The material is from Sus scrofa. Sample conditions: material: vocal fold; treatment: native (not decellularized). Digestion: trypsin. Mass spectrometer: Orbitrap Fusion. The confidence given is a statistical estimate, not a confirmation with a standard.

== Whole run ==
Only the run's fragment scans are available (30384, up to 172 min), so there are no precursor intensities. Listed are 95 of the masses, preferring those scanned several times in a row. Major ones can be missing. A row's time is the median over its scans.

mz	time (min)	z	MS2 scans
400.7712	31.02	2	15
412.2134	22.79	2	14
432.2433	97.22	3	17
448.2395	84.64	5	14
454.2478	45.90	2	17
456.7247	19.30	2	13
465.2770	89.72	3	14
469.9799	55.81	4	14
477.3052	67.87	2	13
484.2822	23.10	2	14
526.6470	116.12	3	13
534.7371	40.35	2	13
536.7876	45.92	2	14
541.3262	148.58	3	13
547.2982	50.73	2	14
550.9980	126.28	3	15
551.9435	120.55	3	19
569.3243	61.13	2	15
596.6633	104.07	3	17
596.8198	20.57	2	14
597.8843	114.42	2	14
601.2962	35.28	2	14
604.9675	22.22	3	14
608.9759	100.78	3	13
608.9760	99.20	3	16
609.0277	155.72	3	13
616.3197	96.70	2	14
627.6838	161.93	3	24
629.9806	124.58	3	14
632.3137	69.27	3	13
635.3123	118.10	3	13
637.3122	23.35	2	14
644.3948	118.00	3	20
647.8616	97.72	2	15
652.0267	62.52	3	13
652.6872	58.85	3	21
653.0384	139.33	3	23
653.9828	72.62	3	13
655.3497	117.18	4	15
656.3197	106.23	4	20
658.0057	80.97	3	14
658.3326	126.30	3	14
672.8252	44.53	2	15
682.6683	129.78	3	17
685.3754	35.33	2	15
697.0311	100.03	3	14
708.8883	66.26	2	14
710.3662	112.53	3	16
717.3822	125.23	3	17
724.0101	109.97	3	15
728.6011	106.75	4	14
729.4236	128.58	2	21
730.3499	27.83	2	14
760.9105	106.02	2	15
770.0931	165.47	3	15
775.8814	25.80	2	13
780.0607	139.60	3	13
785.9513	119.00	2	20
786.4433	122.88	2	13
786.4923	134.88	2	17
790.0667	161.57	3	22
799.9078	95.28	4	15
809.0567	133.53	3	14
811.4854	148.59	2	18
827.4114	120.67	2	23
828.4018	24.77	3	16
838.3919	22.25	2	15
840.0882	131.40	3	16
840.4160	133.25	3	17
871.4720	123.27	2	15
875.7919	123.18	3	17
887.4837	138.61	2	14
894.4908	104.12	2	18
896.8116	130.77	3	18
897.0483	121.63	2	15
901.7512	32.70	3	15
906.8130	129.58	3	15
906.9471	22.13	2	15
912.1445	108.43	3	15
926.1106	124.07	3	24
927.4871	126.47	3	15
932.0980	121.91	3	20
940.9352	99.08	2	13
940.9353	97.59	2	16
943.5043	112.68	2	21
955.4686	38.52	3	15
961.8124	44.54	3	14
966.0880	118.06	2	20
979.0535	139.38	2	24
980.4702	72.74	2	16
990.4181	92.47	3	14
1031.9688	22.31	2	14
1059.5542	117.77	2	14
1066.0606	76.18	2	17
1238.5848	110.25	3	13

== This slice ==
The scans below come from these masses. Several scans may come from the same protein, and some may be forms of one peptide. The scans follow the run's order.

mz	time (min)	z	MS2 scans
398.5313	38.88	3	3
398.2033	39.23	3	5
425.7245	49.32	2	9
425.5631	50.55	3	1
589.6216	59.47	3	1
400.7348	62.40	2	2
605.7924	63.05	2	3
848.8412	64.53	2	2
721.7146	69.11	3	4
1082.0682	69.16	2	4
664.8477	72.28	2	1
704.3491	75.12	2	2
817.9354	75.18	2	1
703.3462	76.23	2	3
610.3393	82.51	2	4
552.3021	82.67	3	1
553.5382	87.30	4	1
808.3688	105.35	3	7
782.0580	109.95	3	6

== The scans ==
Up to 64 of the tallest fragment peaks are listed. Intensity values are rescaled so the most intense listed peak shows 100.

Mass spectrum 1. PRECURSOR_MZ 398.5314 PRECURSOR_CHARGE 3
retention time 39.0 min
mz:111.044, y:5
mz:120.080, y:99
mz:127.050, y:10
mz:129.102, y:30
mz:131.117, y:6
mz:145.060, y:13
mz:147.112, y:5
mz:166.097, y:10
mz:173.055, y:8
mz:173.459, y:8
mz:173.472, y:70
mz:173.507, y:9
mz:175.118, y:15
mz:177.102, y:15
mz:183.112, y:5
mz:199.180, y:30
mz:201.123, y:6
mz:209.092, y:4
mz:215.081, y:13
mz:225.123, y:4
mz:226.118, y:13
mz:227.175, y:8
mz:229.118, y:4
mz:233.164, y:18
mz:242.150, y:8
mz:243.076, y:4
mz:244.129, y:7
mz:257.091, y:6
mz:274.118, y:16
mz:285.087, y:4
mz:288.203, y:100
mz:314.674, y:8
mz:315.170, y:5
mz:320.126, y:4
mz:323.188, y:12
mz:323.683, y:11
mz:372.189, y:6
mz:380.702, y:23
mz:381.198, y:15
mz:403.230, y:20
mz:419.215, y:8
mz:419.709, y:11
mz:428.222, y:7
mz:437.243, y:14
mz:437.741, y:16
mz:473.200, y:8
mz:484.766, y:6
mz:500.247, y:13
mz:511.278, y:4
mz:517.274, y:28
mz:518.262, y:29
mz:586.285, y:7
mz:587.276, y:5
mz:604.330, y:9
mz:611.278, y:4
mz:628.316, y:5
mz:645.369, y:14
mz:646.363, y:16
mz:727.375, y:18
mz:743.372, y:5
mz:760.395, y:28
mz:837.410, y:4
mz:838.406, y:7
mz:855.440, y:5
Peak labels: 175.118 [y(1) +R] | 288.203 [y(2) +L] | 403.230 [y(3) +D] | 518.262 [y(4) +N[Deamidated]] | 646.363 [y(5) +K] | 323.683 [y(5)++] | 381.198 [y(6)++ +D] | 437.741 [y(7)++ +I] | 511.278 [y(8)++ +F] | 173.055 [b(2) +DG] | 320.126 [b(3) +F] | 500.247 [y(4)-H2O] | 314.674 [y(5)-H2O++] | 315.170 [y(5)-NH3++] | 743.372 [y(6)-H2O] | 372.189 [y(6)-H2O++] | 145.060 [a(2)] | 120.080 [Imm-F]
Candidates:
- DGFIDKN[Deamidated]DLR | confident
From: MYL2 (MYL2, Q8MHY0)

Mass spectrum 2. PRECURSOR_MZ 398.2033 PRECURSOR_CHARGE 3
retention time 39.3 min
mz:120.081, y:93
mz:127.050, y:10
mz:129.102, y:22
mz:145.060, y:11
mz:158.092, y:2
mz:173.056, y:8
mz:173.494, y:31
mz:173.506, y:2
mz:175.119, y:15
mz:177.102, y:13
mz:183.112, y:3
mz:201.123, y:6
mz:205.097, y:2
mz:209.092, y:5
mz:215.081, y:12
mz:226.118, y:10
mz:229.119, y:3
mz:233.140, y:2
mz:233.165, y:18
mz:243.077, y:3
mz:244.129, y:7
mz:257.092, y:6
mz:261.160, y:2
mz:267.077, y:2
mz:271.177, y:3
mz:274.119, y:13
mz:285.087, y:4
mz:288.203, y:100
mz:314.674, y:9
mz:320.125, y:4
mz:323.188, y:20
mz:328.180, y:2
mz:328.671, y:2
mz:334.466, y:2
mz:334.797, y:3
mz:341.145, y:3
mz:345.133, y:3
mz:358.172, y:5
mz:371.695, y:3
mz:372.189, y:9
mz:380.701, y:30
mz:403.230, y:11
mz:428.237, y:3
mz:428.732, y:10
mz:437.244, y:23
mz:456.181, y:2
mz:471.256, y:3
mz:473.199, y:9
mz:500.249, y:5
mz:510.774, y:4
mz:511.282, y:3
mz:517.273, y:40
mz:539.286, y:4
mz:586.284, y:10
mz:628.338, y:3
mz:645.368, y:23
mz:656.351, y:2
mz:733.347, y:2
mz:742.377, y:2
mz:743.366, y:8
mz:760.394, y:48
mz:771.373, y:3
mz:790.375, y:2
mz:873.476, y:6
Compared with scan 1, this peptide measures about 0.98 Da lighter. Shared peaks include scan 1's b(2), b(3), y(1), y(2) and y(3). Shifted by that mass, divided by the ion's charge: scan 1's y(4) to 517.273, y(5) to 645.368, y(5)++ to 323.188, y(6)++ to 380.701, y(7)++ to 437.244.
Peak labels: 175.119 [y(1) +R] | 288.203 [y(2) +L] | 403.230 [y(3) +D] | 517.273 [y(4) +N] | 645.368 [y(5) +K] | 323.188 [y(5)++] | 760.394 [y(6) +D] | 380.701 [y(6)++] | 873.476 [y(7) +I] | 437.244 [y(7)++] | 510.774 [y(8)++ +F] | 539.286 [y(9)++ +G] | 173.056 [b(2) +DG] | 320.125 [b(3) +F] | 790.375 [b(7)] | 158.092 [y(1)-NH3] | 271.177 [y(2)-NH3] | 500.249 [y(4)-NH3] | 628.338 [y(5)-NH3] | 314.674 [y(5)-NH3++] | 742.377 [y(6)-H2O] | 743.366 [y(6)-NH3] | 371.695 [y(6)-H2O++] | 372.189 [y(6)-NH3++] | 428.237 [y(7)-H2O++] | 428.732 [y(7)-NH3++] | 145.060 [a(2)] | 177.102 [internal GF-CO] | 201.123 [internal ID-CO] | 205.097 [internal GF] | 229.119 [internal ID] | 233.165 [internal FI-CO] | 244.129 [internal DK] | 261.160 [internal FI] | 358.172 [internal DKN] | 471.256 [internal IDKN] | 473.199 [internal DKND] | 120.081 [Imm-F]
Candidates:
- DGFIDKNDLR | confident
From: MYL2 (MYL2, Q8MHY0)

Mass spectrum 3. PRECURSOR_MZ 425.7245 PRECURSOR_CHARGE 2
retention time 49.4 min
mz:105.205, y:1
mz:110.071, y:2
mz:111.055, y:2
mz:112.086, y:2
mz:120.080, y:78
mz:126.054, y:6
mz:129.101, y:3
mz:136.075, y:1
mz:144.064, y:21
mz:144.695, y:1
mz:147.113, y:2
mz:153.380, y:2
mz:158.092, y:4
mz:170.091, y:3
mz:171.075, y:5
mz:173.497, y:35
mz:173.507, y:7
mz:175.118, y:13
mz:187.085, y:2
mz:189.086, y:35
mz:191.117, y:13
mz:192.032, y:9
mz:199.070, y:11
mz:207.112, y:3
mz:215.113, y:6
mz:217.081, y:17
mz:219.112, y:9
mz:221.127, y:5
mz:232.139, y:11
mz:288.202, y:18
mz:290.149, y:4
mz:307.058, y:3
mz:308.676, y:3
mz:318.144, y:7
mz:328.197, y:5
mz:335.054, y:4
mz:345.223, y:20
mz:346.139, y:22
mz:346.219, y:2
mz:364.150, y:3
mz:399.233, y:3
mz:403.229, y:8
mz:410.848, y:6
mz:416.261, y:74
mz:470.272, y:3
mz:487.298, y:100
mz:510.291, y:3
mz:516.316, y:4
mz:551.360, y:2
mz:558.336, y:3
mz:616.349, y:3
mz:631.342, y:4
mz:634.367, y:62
Peak labels: 175.118 [y(1) +R] | 232.139 [y(2) +G] | 345.223 [y(3) +L] | 416.261 [y(4) +A] | 487.298 [y(5) +A] | 634.367 [y(6) +F] | 217.081 [b(2) +DT] | 364.150 [b(3) +F] | 158.092 [y(1)-NH3] | 215.113 [y(2)-NH3] | 328.197 [y(3)-NH3] | 399.233 [y(4)-NH3] | 470.272 [y(5)-NH3] | 199.070 [b(2)-H2O] | 346.139 [b(3)-H2O] | 189.086 [a(2)] | 191.117 [internal FA-CO] | 219.112 [internal FA] | 290.149 [internal FAA] | 112.086 [Imm-R-NH3] | 120.080 [Imm-F]
Candidates:
- DTFAALGR | confident
From: MYL2 (MYL2, Q8MHY0)

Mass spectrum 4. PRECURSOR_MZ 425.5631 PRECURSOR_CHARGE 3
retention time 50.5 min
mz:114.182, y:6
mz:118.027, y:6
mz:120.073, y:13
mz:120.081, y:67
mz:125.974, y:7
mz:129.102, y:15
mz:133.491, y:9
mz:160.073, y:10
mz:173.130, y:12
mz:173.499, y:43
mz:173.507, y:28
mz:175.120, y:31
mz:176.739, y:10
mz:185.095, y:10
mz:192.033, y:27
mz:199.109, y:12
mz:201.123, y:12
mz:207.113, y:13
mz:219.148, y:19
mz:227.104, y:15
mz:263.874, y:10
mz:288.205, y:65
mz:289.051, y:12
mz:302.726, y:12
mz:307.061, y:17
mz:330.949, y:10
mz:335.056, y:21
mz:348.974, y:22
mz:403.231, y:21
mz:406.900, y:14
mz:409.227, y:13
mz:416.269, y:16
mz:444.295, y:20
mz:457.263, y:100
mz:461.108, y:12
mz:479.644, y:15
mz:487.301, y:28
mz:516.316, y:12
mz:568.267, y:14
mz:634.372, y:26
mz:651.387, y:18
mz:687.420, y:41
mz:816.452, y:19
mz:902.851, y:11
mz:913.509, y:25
Peak labels: 175.120 [y(1) +R] | 288.205 [y(2) +L] | 444.295 [y(4) +GV] | 687.420 [y(6) +GK[Carboxymethyl]] | 816.452 [y(7) +E] | 913.509 [y(8) +P] | 457.263 [y(8)++] | 219.148 [a(2)] | 199.109 [internal PE-CO] | 227.104 [internal PE] | 120.081 [Imm-F]
Candidates:
- VFDPEGK[Carboxymethyl]GVLR | leaning
From: MYL2 (MYL2, Q8MHY0), if the peptide is right

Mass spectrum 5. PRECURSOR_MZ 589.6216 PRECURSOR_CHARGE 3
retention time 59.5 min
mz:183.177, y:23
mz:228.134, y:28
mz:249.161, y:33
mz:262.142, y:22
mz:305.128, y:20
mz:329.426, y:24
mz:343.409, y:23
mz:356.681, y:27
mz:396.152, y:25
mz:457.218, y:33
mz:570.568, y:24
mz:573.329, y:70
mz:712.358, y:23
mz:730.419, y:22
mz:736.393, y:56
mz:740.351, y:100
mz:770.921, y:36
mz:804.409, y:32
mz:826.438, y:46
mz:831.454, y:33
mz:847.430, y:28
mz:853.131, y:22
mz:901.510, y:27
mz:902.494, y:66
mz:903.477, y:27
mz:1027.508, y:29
Peak labels: 262.142 [y(2) +DK] | 573.329 [y(5) +PTI] | 736.393 [y(6) +Y] | 1027.508 [y(8) +YQ] | 457.218 [b(5)] | 740.351 [b(7) +PW] | 847.430 [y(7)-NH3] | 712.358 [a(7)]
Candidates:
- ARGDGPWYQYPTIDK | fairly confident
From: NADH dehydrogenase [ubiquinone] 1 beta subcomplex subunit 5, mitochondrial (NDUFB5, A0A8D0U647)

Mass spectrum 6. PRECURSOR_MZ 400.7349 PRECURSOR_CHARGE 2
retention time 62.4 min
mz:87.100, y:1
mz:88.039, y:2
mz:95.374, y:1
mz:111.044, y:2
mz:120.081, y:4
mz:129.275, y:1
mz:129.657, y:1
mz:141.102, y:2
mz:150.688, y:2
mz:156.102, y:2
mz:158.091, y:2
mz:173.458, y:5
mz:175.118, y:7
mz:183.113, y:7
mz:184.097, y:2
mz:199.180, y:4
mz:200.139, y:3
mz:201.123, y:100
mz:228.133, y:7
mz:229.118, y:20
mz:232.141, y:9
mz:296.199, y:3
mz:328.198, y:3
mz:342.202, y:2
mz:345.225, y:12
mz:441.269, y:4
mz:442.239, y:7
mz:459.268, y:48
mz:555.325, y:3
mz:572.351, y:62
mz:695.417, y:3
Peak labels: 175.118 [y(1) +R] | 232.141 [y(2) +G] | 345.225 [y(3) +I] | 459.268 [y(4) +N] | 572.351 [y(5) +L] | 229.118 [b(2) +DL] | 342.202 [b(3) +L] | 158.091 [y(1)-NH3] | 328.198 [y(3)-NH3] | 442.239 [y(4)-NH3] | 555.325 [y(5)-NH3] | 88.039 [a(1)] | 201.123 [a(2)] | 200.139 [internal LN-CO] | 228.133 [internal LN]
Candidates:
- DLLNIGR | confident
From: Complement factor B (CFB, Q03710)

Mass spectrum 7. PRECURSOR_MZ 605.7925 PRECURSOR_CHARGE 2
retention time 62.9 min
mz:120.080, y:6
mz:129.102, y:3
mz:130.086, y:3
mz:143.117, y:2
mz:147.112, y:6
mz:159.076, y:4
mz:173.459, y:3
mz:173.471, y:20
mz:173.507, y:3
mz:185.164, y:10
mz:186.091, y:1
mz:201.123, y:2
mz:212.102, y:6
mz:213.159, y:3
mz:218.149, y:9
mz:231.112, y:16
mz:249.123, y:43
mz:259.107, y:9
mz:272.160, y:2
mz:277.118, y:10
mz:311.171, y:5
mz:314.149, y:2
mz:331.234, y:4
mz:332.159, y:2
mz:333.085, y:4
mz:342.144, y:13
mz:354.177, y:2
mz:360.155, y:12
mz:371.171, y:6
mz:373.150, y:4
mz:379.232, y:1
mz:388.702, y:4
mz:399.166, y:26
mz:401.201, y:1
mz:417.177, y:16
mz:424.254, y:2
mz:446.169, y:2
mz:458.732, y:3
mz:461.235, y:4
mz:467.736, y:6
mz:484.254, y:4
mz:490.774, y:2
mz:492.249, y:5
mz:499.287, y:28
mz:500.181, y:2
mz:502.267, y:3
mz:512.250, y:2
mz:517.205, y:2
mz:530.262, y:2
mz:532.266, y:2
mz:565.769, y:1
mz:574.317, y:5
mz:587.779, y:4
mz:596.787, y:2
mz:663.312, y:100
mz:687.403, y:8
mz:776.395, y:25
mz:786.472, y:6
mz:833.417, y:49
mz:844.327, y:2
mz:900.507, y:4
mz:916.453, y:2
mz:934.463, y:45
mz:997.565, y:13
Peak labels: 147.112 [y(1) +K] | 218.149 [y(2) +A] | 331.234 [y(3) +L] | 492.249 [y(4) +C[Carboxymethyl]] | 663.312 [y(6) +GN] | 332.159 [y(6)++] | 776.395 [y(7) +L] | 388.702 [y(7)++] | 833.417 [y(8) +G] | 934.463 [y(9) +T] | 467.736 [y(9)++] | 277.118 [b(2) +EF] | 129.102 [y(1)-H2O] | 130.086 [y(1)-NH3] | 201.123 [y(2)-NH3] | 916.453 [y(9)-H2O] | 458.732 [y(9)-H2O++] | 532.266 [y(10)-H2O++] | 259.107 [b(2)-H2O] | 360.155 [b(3)-H2O] | 417.177 [b(4)-H2O] | 530.262 [b(5)-H2O] | 249.123 [a(2)] | 596.787 [prec-H2O++] | 159.076 [internal TG] | 272.160 [internal TGL] | 333.085 [internal GNC[Carboxymethyl]] | 446.169 [internal LGNC[Carboxymethyl]] | 120.080 [Imm-F]
Candidates:
- EFTGLGNC[Carboxymethyl]LAK | confident
From: ADP/ATP translocase (SLC25A4, A0A4X1VRN7)
Another precursor seems to contribute: IVPNVLLEQGK [z=2] - 213.159 [b(2)] | 424.254 [b(4)] | 461.235 [y(4)] | 574.317 [y(5)] | 687.403 [y(6)] | 786.472 [y(7)] | 900.507 [y(8)] | 997.565 [y(9)]

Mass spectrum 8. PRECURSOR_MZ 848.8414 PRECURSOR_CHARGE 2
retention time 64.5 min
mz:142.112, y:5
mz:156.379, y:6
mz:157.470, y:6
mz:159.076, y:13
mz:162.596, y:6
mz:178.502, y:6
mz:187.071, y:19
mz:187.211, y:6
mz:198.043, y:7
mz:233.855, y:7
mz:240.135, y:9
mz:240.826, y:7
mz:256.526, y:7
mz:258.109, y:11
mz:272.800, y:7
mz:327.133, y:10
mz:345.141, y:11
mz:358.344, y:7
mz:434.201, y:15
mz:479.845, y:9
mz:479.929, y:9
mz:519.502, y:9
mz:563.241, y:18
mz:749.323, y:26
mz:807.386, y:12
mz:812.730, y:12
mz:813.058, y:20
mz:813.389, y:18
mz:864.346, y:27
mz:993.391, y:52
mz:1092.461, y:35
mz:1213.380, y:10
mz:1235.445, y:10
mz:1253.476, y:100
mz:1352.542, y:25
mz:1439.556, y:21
Peak labels: 434.201 [y(4)] | 563.241 [y(5) +E] | 749.323 [y(6) +W] | 864.346 [y(7) +D] | 993.391 [y(8) +E] | 1092.461 [y(9) +V] | 1253.476 [y(10) +C[Carboxymethyl]] | 1352.542 [y(11) +V] | 187.071 [b(2) +GE] | 258.109 [b(3) +A] | 345.141 [b(4) +S] | 327.133 [b(4)-H2O] | 159.076 [a(2)]
Candidates:
- GEASVC[Carboxymethyl]VEDWESGDR | confident
From: Ig mu chain C region (A0A8D0SB03)

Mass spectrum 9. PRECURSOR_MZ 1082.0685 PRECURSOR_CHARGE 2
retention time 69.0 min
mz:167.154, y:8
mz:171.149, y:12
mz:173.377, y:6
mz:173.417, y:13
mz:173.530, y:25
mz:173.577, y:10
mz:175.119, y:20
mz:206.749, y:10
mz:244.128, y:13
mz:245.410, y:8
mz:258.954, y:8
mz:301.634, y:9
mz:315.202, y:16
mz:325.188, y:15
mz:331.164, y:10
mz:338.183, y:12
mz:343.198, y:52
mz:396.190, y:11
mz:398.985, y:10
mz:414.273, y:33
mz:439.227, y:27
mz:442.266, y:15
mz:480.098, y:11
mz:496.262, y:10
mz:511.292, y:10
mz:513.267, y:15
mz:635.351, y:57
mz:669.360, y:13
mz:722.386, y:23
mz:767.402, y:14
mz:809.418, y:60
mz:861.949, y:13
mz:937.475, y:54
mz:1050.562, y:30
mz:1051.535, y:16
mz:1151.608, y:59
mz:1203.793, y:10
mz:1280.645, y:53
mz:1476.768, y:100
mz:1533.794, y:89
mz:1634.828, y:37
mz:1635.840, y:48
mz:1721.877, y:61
Peak labels: 175.119 [y(1) +R] | 338.183 [y(2) +Y] | 439.227 [y(3) +T] | 635.351 [y(5) +PV] | 722.386 [y(6) +S] | 809.418 [y(7) +S] | 937.475 [y(8) +Q] | 1050.562 [y(9) +L] | 1151.608 [y(10) +T] | 1280.645 [y(11) +E] | 1476.768 [y(13) +PV] | 1533.794 [y(14) +G] | 767.402 [y(14)++] | 1634.828 [y(15) +T] | 1721.877 [y(16) +S] | 343.198 [b(4)] | 442.266 [b(5) +V] | 325.188 [b(4)-H2O] | 511.292 [b(6)-H2O] | 669.360 [b(8)-H2O] | 171.149 [a(2)] | 315.202 [a(4)] | 414.273 [a(5)] | 244.128 [internal VSG] | 331.164 [internal SGVS] | 1635.840 [y(15) 13C]
Candidates:
- VVSGVSTGPVETLQSSPVTYR | confident
From: Ig mu chain C region (A0A8D0SB03)

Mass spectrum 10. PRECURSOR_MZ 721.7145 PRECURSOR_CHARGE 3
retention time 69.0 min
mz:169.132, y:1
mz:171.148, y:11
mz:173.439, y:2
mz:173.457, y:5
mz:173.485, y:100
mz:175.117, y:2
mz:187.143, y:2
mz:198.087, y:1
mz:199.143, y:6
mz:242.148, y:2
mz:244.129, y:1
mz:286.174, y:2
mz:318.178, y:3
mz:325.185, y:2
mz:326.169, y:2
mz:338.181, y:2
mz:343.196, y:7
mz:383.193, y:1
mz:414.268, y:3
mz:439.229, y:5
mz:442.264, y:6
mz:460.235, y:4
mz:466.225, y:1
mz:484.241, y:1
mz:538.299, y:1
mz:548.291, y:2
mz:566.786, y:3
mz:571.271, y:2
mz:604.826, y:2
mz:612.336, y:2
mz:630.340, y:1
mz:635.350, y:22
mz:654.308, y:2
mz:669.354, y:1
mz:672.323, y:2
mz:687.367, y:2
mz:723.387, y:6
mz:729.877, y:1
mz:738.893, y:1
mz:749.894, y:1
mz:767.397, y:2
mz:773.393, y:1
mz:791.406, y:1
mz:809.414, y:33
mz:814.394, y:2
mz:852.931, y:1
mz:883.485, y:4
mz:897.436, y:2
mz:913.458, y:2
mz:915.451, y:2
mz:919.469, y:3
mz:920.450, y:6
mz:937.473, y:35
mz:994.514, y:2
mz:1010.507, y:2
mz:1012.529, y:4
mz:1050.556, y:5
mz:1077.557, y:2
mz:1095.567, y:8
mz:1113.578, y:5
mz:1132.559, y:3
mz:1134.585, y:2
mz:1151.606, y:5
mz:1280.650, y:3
The same neutral mass as scan 9, in a different charge state and at about the same time. Shared peaks include that scan's y(3), y(5), y(7), y(8), y(9), y(10), y(11) and y(14)++.
Peak labels: 175.117 [y(1) +R] | 338.181 [y(2) +Y] | 439.229 [y(3) +T] | 538.299 [y(4) +V] | 635.350 [y(5) +P] | 318.178 [y(5)++] | 809.414 [y(7) +SS] | 937.473 [y(8) +Q] | 1050.556 [y(9) +L] | 1151.606 [y(10) +T] | 1280.650 [y(11) +E] | 738.893 [y(13)++ +PV] | 767.397 [y(14)++ +G] | 199.143 [b(2) +VV] | 286.174 [b(3) +S] | 343.196 [b(4) +G] | 442.264 [b(5) +V] | 630.340 [b(7) +ST] | 687.367 [b(8) +G] | 883.485 [b(10) +PV] | 1012.529 [b(11) +E] | 1113.578 [b(12) +T] | 791.406 [y(7)-H2O] | 919.469 [y(8)-H2O] | 920.450 [y(8)-NH3] | 460.235 [y(8)-H2O++] | 1134.585 [y(10)-NH3] | 729.877 [y(13)-H2O++] | 852.931 [y(16)-NH3++] | 325.185 [b(4)-H2O] | 612.336 [b(7)-H2O] | 669.354 [b(8)-H2O] | 994.514 [b(11)-H2O] | 1095.567 [b(12)-H2O] | 171.148 [a(2)] | 414.268 [a(5)] | 242.148 [internal LQ] | 244.129 [internal VSG] | 326.169 [internal PVE] | 383.193 [internal GPVE]
Candidates:
- VVSGVSTGPVETLQSSPVTYR | confident
From: Ig mu chain C region (A0A8D0SB03)

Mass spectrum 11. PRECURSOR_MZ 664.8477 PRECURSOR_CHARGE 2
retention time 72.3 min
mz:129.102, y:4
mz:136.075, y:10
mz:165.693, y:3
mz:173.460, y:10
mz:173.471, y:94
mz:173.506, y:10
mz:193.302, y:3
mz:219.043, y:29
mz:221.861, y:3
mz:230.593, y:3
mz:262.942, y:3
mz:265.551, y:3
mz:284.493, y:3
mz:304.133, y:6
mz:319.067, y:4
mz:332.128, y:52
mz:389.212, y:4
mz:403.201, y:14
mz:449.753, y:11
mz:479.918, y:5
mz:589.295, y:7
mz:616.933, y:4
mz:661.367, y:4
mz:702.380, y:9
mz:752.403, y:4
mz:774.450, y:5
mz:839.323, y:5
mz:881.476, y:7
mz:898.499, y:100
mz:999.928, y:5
Peak labels: 389.212 [y(3) +NQK] | 589.295 [y(5) +AE] | 702.380 [y(6) +L] | 898.499 [y(8) +PV] | 449.753 [y(8)++] | 219.043 [b(2) +C[Carboxymethyl]G] | 332.128 [b(3) +L] | 129.102 [y(1)-H2O] | 881.476 [y(8)-NH3] | 304.133 [a(3)]
Candidates:
- C[Carboxymethyl]GLVPVLAENQK | confident
From: Lactotransferrin (LTF, P14632)

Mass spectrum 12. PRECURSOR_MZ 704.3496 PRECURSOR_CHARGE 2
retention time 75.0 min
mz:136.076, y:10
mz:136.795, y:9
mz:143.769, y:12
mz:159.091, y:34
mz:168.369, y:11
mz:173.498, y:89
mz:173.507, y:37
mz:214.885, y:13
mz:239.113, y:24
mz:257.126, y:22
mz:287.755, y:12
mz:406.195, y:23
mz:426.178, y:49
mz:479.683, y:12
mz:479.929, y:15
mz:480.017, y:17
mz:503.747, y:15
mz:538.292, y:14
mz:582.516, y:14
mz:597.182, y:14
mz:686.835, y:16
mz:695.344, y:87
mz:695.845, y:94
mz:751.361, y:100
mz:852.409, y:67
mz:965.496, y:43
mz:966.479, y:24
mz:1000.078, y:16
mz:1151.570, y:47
Peak labels: 406.195 [y(4)] | 751.361 [y(7) +PFT] | 852.409 [y(8) +T] | 965.496 [y(9) +I] | 1151.570 [y(10) +W] | 257.126 [b(2) +QQ] | 239.113 [b(2)-H2O] | 426.178 [b(3)-NH3] | 695.344 [prec-H2O++] | 695.845 [prec-NH3++] | 159.091 [Imm-W]
Candidates:
- QQWITPFTSGDK | fairly confident
From: Short-chain specific acyl-CoA dehydrogenase, mitochondrial (ACADS, P79273)

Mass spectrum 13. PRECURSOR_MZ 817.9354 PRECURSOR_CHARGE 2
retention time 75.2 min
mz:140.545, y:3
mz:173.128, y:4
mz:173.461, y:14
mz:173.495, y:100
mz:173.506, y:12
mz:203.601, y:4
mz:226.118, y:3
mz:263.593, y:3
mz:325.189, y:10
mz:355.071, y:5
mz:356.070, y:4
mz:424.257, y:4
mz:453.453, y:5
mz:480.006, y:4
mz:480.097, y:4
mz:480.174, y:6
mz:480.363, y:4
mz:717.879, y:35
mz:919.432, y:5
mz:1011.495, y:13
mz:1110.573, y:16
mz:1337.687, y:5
Peak labels: 1011.495 [y(9)] | 1110.573 [y(10) +V] | 1337.687 [y(13) +GAV] | 717.879 [y(14)++ +P] | 173.128 [a(2)] | 226.118 [internal PGA] | 325.189 [internal PGAV] | 424.257 [internal PGAVV]
Candidates:
- SLPGAVVN[Deamidated]GIEVYSTK | leaning
From: Inter-alpha-trypsin inhibitor heavy chain H3 (ITIH3, A0A8D1VC03), if the peptide is right

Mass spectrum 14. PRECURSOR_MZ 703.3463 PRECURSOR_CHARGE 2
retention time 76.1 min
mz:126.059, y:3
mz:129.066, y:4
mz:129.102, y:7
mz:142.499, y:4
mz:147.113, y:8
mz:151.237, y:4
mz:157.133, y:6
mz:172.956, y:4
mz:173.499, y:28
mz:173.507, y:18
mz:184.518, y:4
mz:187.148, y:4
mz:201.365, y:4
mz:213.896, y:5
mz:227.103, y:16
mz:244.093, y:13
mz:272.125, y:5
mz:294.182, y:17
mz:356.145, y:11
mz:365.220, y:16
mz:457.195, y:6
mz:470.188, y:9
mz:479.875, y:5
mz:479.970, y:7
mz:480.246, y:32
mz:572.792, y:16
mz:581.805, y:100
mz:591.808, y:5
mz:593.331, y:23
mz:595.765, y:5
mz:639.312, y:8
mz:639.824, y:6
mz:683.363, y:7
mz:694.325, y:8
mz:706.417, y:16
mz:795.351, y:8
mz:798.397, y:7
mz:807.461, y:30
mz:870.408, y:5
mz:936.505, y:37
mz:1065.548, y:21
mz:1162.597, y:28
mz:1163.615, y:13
Peak labels: 147.113 [y(1) +K] | 294.182 [y(2) +F] | 365.220 [y(3) +A] | 480.246 [y(4) +N[Deamidated]] | 593.331 [y(5) +L] | 706.417 [y(6) +I] | 807.461 [y(7) +T] | 936.505 [y(8) +E] | 1065.548 [y(9) +E] | 1162.597 [y(10) +P] | 581.805 [y(10)++] | 639.312 [y(11)++ +D] | 129.066 [b(2) +GA] | 244.093 [b(3) +D] | 470.188 [b(5) +PE] | 129.102 [y(1)-H2O] | 572.792 [y(10)-H2O++] | 795.351 [b(8)-H2O] | 227.103 [internal PE] | 356.145 [internal PEE] | 457.195 [internal PEET] | 683.363 [internal PEETIL]
Candidates:
- GADPEETILN[Deamidated]AFK | confident
From: MYL2 (MYL2, Q8MHY0)

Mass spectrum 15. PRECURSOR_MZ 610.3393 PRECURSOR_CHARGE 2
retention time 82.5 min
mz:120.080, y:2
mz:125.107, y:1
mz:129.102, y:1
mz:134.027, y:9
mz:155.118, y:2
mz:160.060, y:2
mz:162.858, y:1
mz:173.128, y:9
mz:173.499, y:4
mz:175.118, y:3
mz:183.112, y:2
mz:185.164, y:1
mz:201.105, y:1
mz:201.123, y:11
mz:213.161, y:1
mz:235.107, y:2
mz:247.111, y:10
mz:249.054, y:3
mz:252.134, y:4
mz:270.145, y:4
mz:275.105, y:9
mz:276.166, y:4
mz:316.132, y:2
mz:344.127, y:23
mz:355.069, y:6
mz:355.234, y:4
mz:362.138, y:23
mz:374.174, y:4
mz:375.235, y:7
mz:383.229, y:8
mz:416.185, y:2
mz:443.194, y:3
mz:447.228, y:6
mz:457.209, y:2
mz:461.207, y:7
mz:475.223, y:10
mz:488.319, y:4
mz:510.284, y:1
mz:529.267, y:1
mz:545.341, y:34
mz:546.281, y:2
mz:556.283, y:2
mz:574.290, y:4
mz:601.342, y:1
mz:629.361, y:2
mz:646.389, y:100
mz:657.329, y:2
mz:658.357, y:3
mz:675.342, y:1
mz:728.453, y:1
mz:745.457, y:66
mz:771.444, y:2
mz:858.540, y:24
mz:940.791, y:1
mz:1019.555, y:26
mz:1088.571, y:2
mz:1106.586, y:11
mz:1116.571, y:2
Peak labels: 175.118 [y(1) +R] | 276.166 [y(2) +T] | 375.235 [y(3) +V] | 488.319 [y(4) +L] | 545.341 [y(5) +G] | 646.389 [y(6) +T] | 745.457 [y(7) +V] | 858.540 [y(8) +L] | 1019.555 [y(9) +C[Carboxymethyl]] | 510.284 [y(9)++] | 1106.586 [y(10) +S] | 201.123 [b(2) +LS] | 362.138 [b(3) +C[Carboxymethyl]] | 475.223 [b(4) +L] | 574.290 [b(5) +V] | 675.342 [b(6) +T] | 629.361 [y(6)-NH3] | 1088.571 [y(10)-H2O] | 183.112 [b(2)-H2O] | 344.127 [b(3)-H2O] | 457.209 [b(4)-H2O] | 556.283 [b(5)-H2O] | 657.329 [b(6)-H2O] | 173.128 [a(2)] | 447.228 [a(4)] | 185.164 [internal LV-CO] | 213.161 [internal LV] | 247.111 [internal C[Carboxymethyl]L-CO] | 249.054 [internal SC[Carboxymethyl]] | 275.105 [internal C[Carboxymethyl]L] | 374.174 [internal C[Carboxymethyl]LV] | 461.207 [internal SC[Carboxymethyl]LV]
Candidates:
- LSC[Carboxymethyl]LVTGLVTR | confident
From: Ig mu chain C region (A0A8D0SB03)

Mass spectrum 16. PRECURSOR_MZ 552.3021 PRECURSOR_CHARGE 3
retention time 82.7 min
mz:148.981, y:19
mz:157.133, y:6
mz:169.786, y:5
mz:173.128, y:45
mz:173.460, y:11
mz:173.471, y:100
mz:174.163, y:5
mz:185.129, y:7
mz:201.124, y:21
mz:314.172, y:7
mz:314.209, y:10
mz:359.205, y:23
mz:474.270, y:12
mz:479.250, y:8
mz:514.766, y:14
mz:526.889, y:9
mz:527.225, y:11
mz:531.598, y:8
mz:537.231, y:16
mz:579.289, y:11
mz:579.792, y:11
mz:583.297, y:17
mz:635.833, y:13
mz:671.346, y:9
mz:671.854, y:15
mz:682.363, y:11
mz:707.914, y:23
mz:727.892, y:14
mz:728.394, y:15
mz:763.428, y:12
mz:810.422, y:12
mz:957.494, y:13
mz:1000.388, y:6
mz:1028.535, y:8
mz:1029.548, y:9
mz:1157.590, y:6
Peak labels: 359.205 [y(3) +PSR] | 583.297 [y(5) +SH] | 682.363 [y(6) +V] | 810.422 [y(7) +Q] | 957.494 [y(8) +F] | 479.250 [y(8)++] | 1028.535 [y(9) +A] | 514.766 [y(9)++] | 579.289 [y(10)++ +E] | 635.833 [y(11)++ +L] | 671.346 [y(12)++ +A] | 727.892 [y(13)++ +L] | 201.124 [b(2) +SL] | 314.209 [b(3) +L] | 173.128 [a(2)] | 157.133 [internal LA-CO] | 185.129 [internal LA] | 314.172 [internal ALE] | 579.792 [y(10)++ 13C] | 728.394 [y(13)++ 13C]
Candidates:
- SLLALEAFQVSHPSR | confident
From: maleylacetoacetate isomerase (GSTZ1, A0A8D1MYG3)

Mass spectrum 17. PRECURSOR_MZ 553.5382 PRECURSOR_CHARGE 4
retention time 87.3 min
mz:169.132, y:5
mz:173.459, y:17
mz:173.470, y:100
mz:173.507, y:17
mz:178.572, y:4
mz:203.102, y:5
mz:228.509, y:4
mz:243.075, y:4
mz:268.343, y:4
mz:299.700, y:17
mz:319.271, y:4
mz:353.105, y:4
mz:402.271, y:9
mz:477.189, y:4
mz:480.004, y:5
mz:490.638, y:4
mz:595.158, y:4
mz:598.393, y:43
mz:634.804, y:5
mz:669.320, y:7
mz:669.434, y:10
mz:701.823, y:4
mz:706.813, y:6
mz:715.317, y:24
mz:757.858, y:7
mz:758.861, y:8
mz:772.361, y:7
Peak labels: 402.271 [y(4)] | 598.393 [y(6) +PV] | 299.700 [y(6)++] | 669.434 [y(7) +A] | 634.804 [b(12)++] | 715.317 [b(13)++ +C[Carboxymethyl]]
Candidates:
- EFHGAGKPIGLC[Carboxymethyl]C[Carboxymethyl]IAPVLAAK | fairly confident
From: DJ-1/PfpI domain-containing protein (A0A8D0VPR7)

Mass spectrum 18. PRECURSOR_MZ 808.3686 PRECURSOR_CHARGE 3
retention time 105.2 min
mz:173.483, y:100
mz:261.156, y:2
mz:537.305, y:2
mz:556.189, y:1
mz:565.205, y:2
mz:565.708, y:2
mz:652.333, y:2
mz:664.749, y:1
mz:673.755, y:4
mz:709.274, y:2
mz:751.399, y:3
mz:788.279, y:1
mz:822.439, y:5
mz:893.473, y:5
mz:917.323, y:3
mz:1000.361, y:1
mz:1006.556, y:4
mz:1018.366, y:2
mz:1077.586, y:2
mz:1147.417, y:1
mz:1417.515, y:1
Peak labels: 261.156 [y(2) +NK] | 537.305 [y(4) +YI] | 652.333 [y(5) +D] | 751.399 [y(6) +V] | 822.439 [y(7) +A] | 893.473 [y(8) +A] | 1006.556 [y(9) +L] | 1077.586 [y(10) +A] | 788.279 [b(7)] | 917.323 [b(8) +E] | 1018.366 [b(9) +T] | 1147.417 [b(10) +E] | 1000.361 [b(9)-H2O]
Candidates:
- EPAC[Carboxymethyl]DDVETEQAALAAVDYINK | confident
From: Alpha-2-HS-glycoprotein (AHSG, P29700)

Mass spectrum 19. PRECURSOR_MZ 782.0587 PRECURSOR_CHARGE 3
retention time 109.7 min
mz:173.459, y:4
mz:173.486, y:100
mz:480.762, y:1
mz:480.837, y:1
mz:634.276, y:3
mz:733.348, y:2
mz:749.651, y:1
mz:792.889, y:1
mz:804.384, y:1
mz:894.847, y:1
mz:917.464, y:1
Peak labels: 634.276 [y(6)] | 733.348 [y(7) +V] | 804.384 [y(8) +A] | 917.464 [y(9) +L] | 792.889 [y(15)++]
Candidates:
- NFSAIINPPQAC[Carboxymethyl]ILAVGASEDR | tentative
From: Acetyltransferase component of pyruvate dehydrogenase complex (DLAT, A0A5G2R3I6), if the peptide is right

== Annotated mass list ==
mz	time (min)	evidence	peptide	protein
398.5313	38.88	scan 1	DGFIDKN[Deamidated]DLR	MYL2
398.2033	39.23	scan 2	DGFIDKNDLR	MYL2
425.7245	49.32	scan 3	DTFAALGR	MYL2
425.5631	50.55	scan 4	VFDPEGK[Carboxymethyl]GVLR (uncertain)	MYL2, if the peptide is right
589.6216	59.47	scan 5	ARGDGPWYQYPTIDK	NDUFB5
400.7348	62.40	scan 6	DLLNIGR	CFB
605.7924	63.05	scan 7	EFTGLGNC[Carboxymethyl]LAK	SLC25A4
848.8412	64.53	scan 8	GEASVC[Carboxymethyl]VEDWESGDR	Ig mu chain C region (A0A8D0SB03)
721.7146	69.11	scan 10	VVSGVSTGPVETLQSSPVTYR	Ig mu chain C region (A0A8D0SB03)
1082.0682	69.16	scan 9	VVSGVSTGPVETLQSSPVTYR	Ig mu chain C region (A0A8D0SB03)
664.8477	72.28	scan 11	C[Carboxymethyl]GLVPVLAENQK	LTF
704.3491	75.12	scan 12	QQWITPFTSGDK	ACADS
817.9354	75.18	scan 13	SLPGAVVN[Deamidated]GIEVYSTK (uncertain)	ITIH3, if the peptide is right
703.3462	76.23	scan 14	GADPEETILN[Deamidated]AFK	MYL2
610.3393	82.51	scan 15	LSC[Carboxymethyl]LVTGLVTR	Ig mu chain C region (A0A8D0SB03)
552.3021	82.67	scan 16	SLLALEAFQVSHPSR	GSTZ1
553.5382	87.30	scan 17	EFHGAGKPIGLC[Carboxymethyl]C[Carboxymethyl]IAPVLAAK	DJ-1/PfpI domain-containing protein (A0A8D0VPR7)
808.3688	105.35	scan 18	EPAC[Carboxymethyl]DDVETEQAALAAVDYINK	AHSG
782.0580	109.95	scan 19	NFSAIINPPQAC[Carboxymethyl]ILAVGASEDR (uncertain)	DLAT, if the peptide is right

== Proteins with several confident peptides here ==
- Scans 1, 2, 3 and 14: 3 peptides of MYL2 (MYL2, Q8MHY0). These scans cover residues 41-58 and 92-104 of its 166 residues. Scan 4 may belong here too.
- Scans 8, 9, 10 and 15: 3 peptides of Ig mu chain C region (A0A8D0SB03). These scans cover residues 228-248, 313-323 and 357-371 of its 526 residues.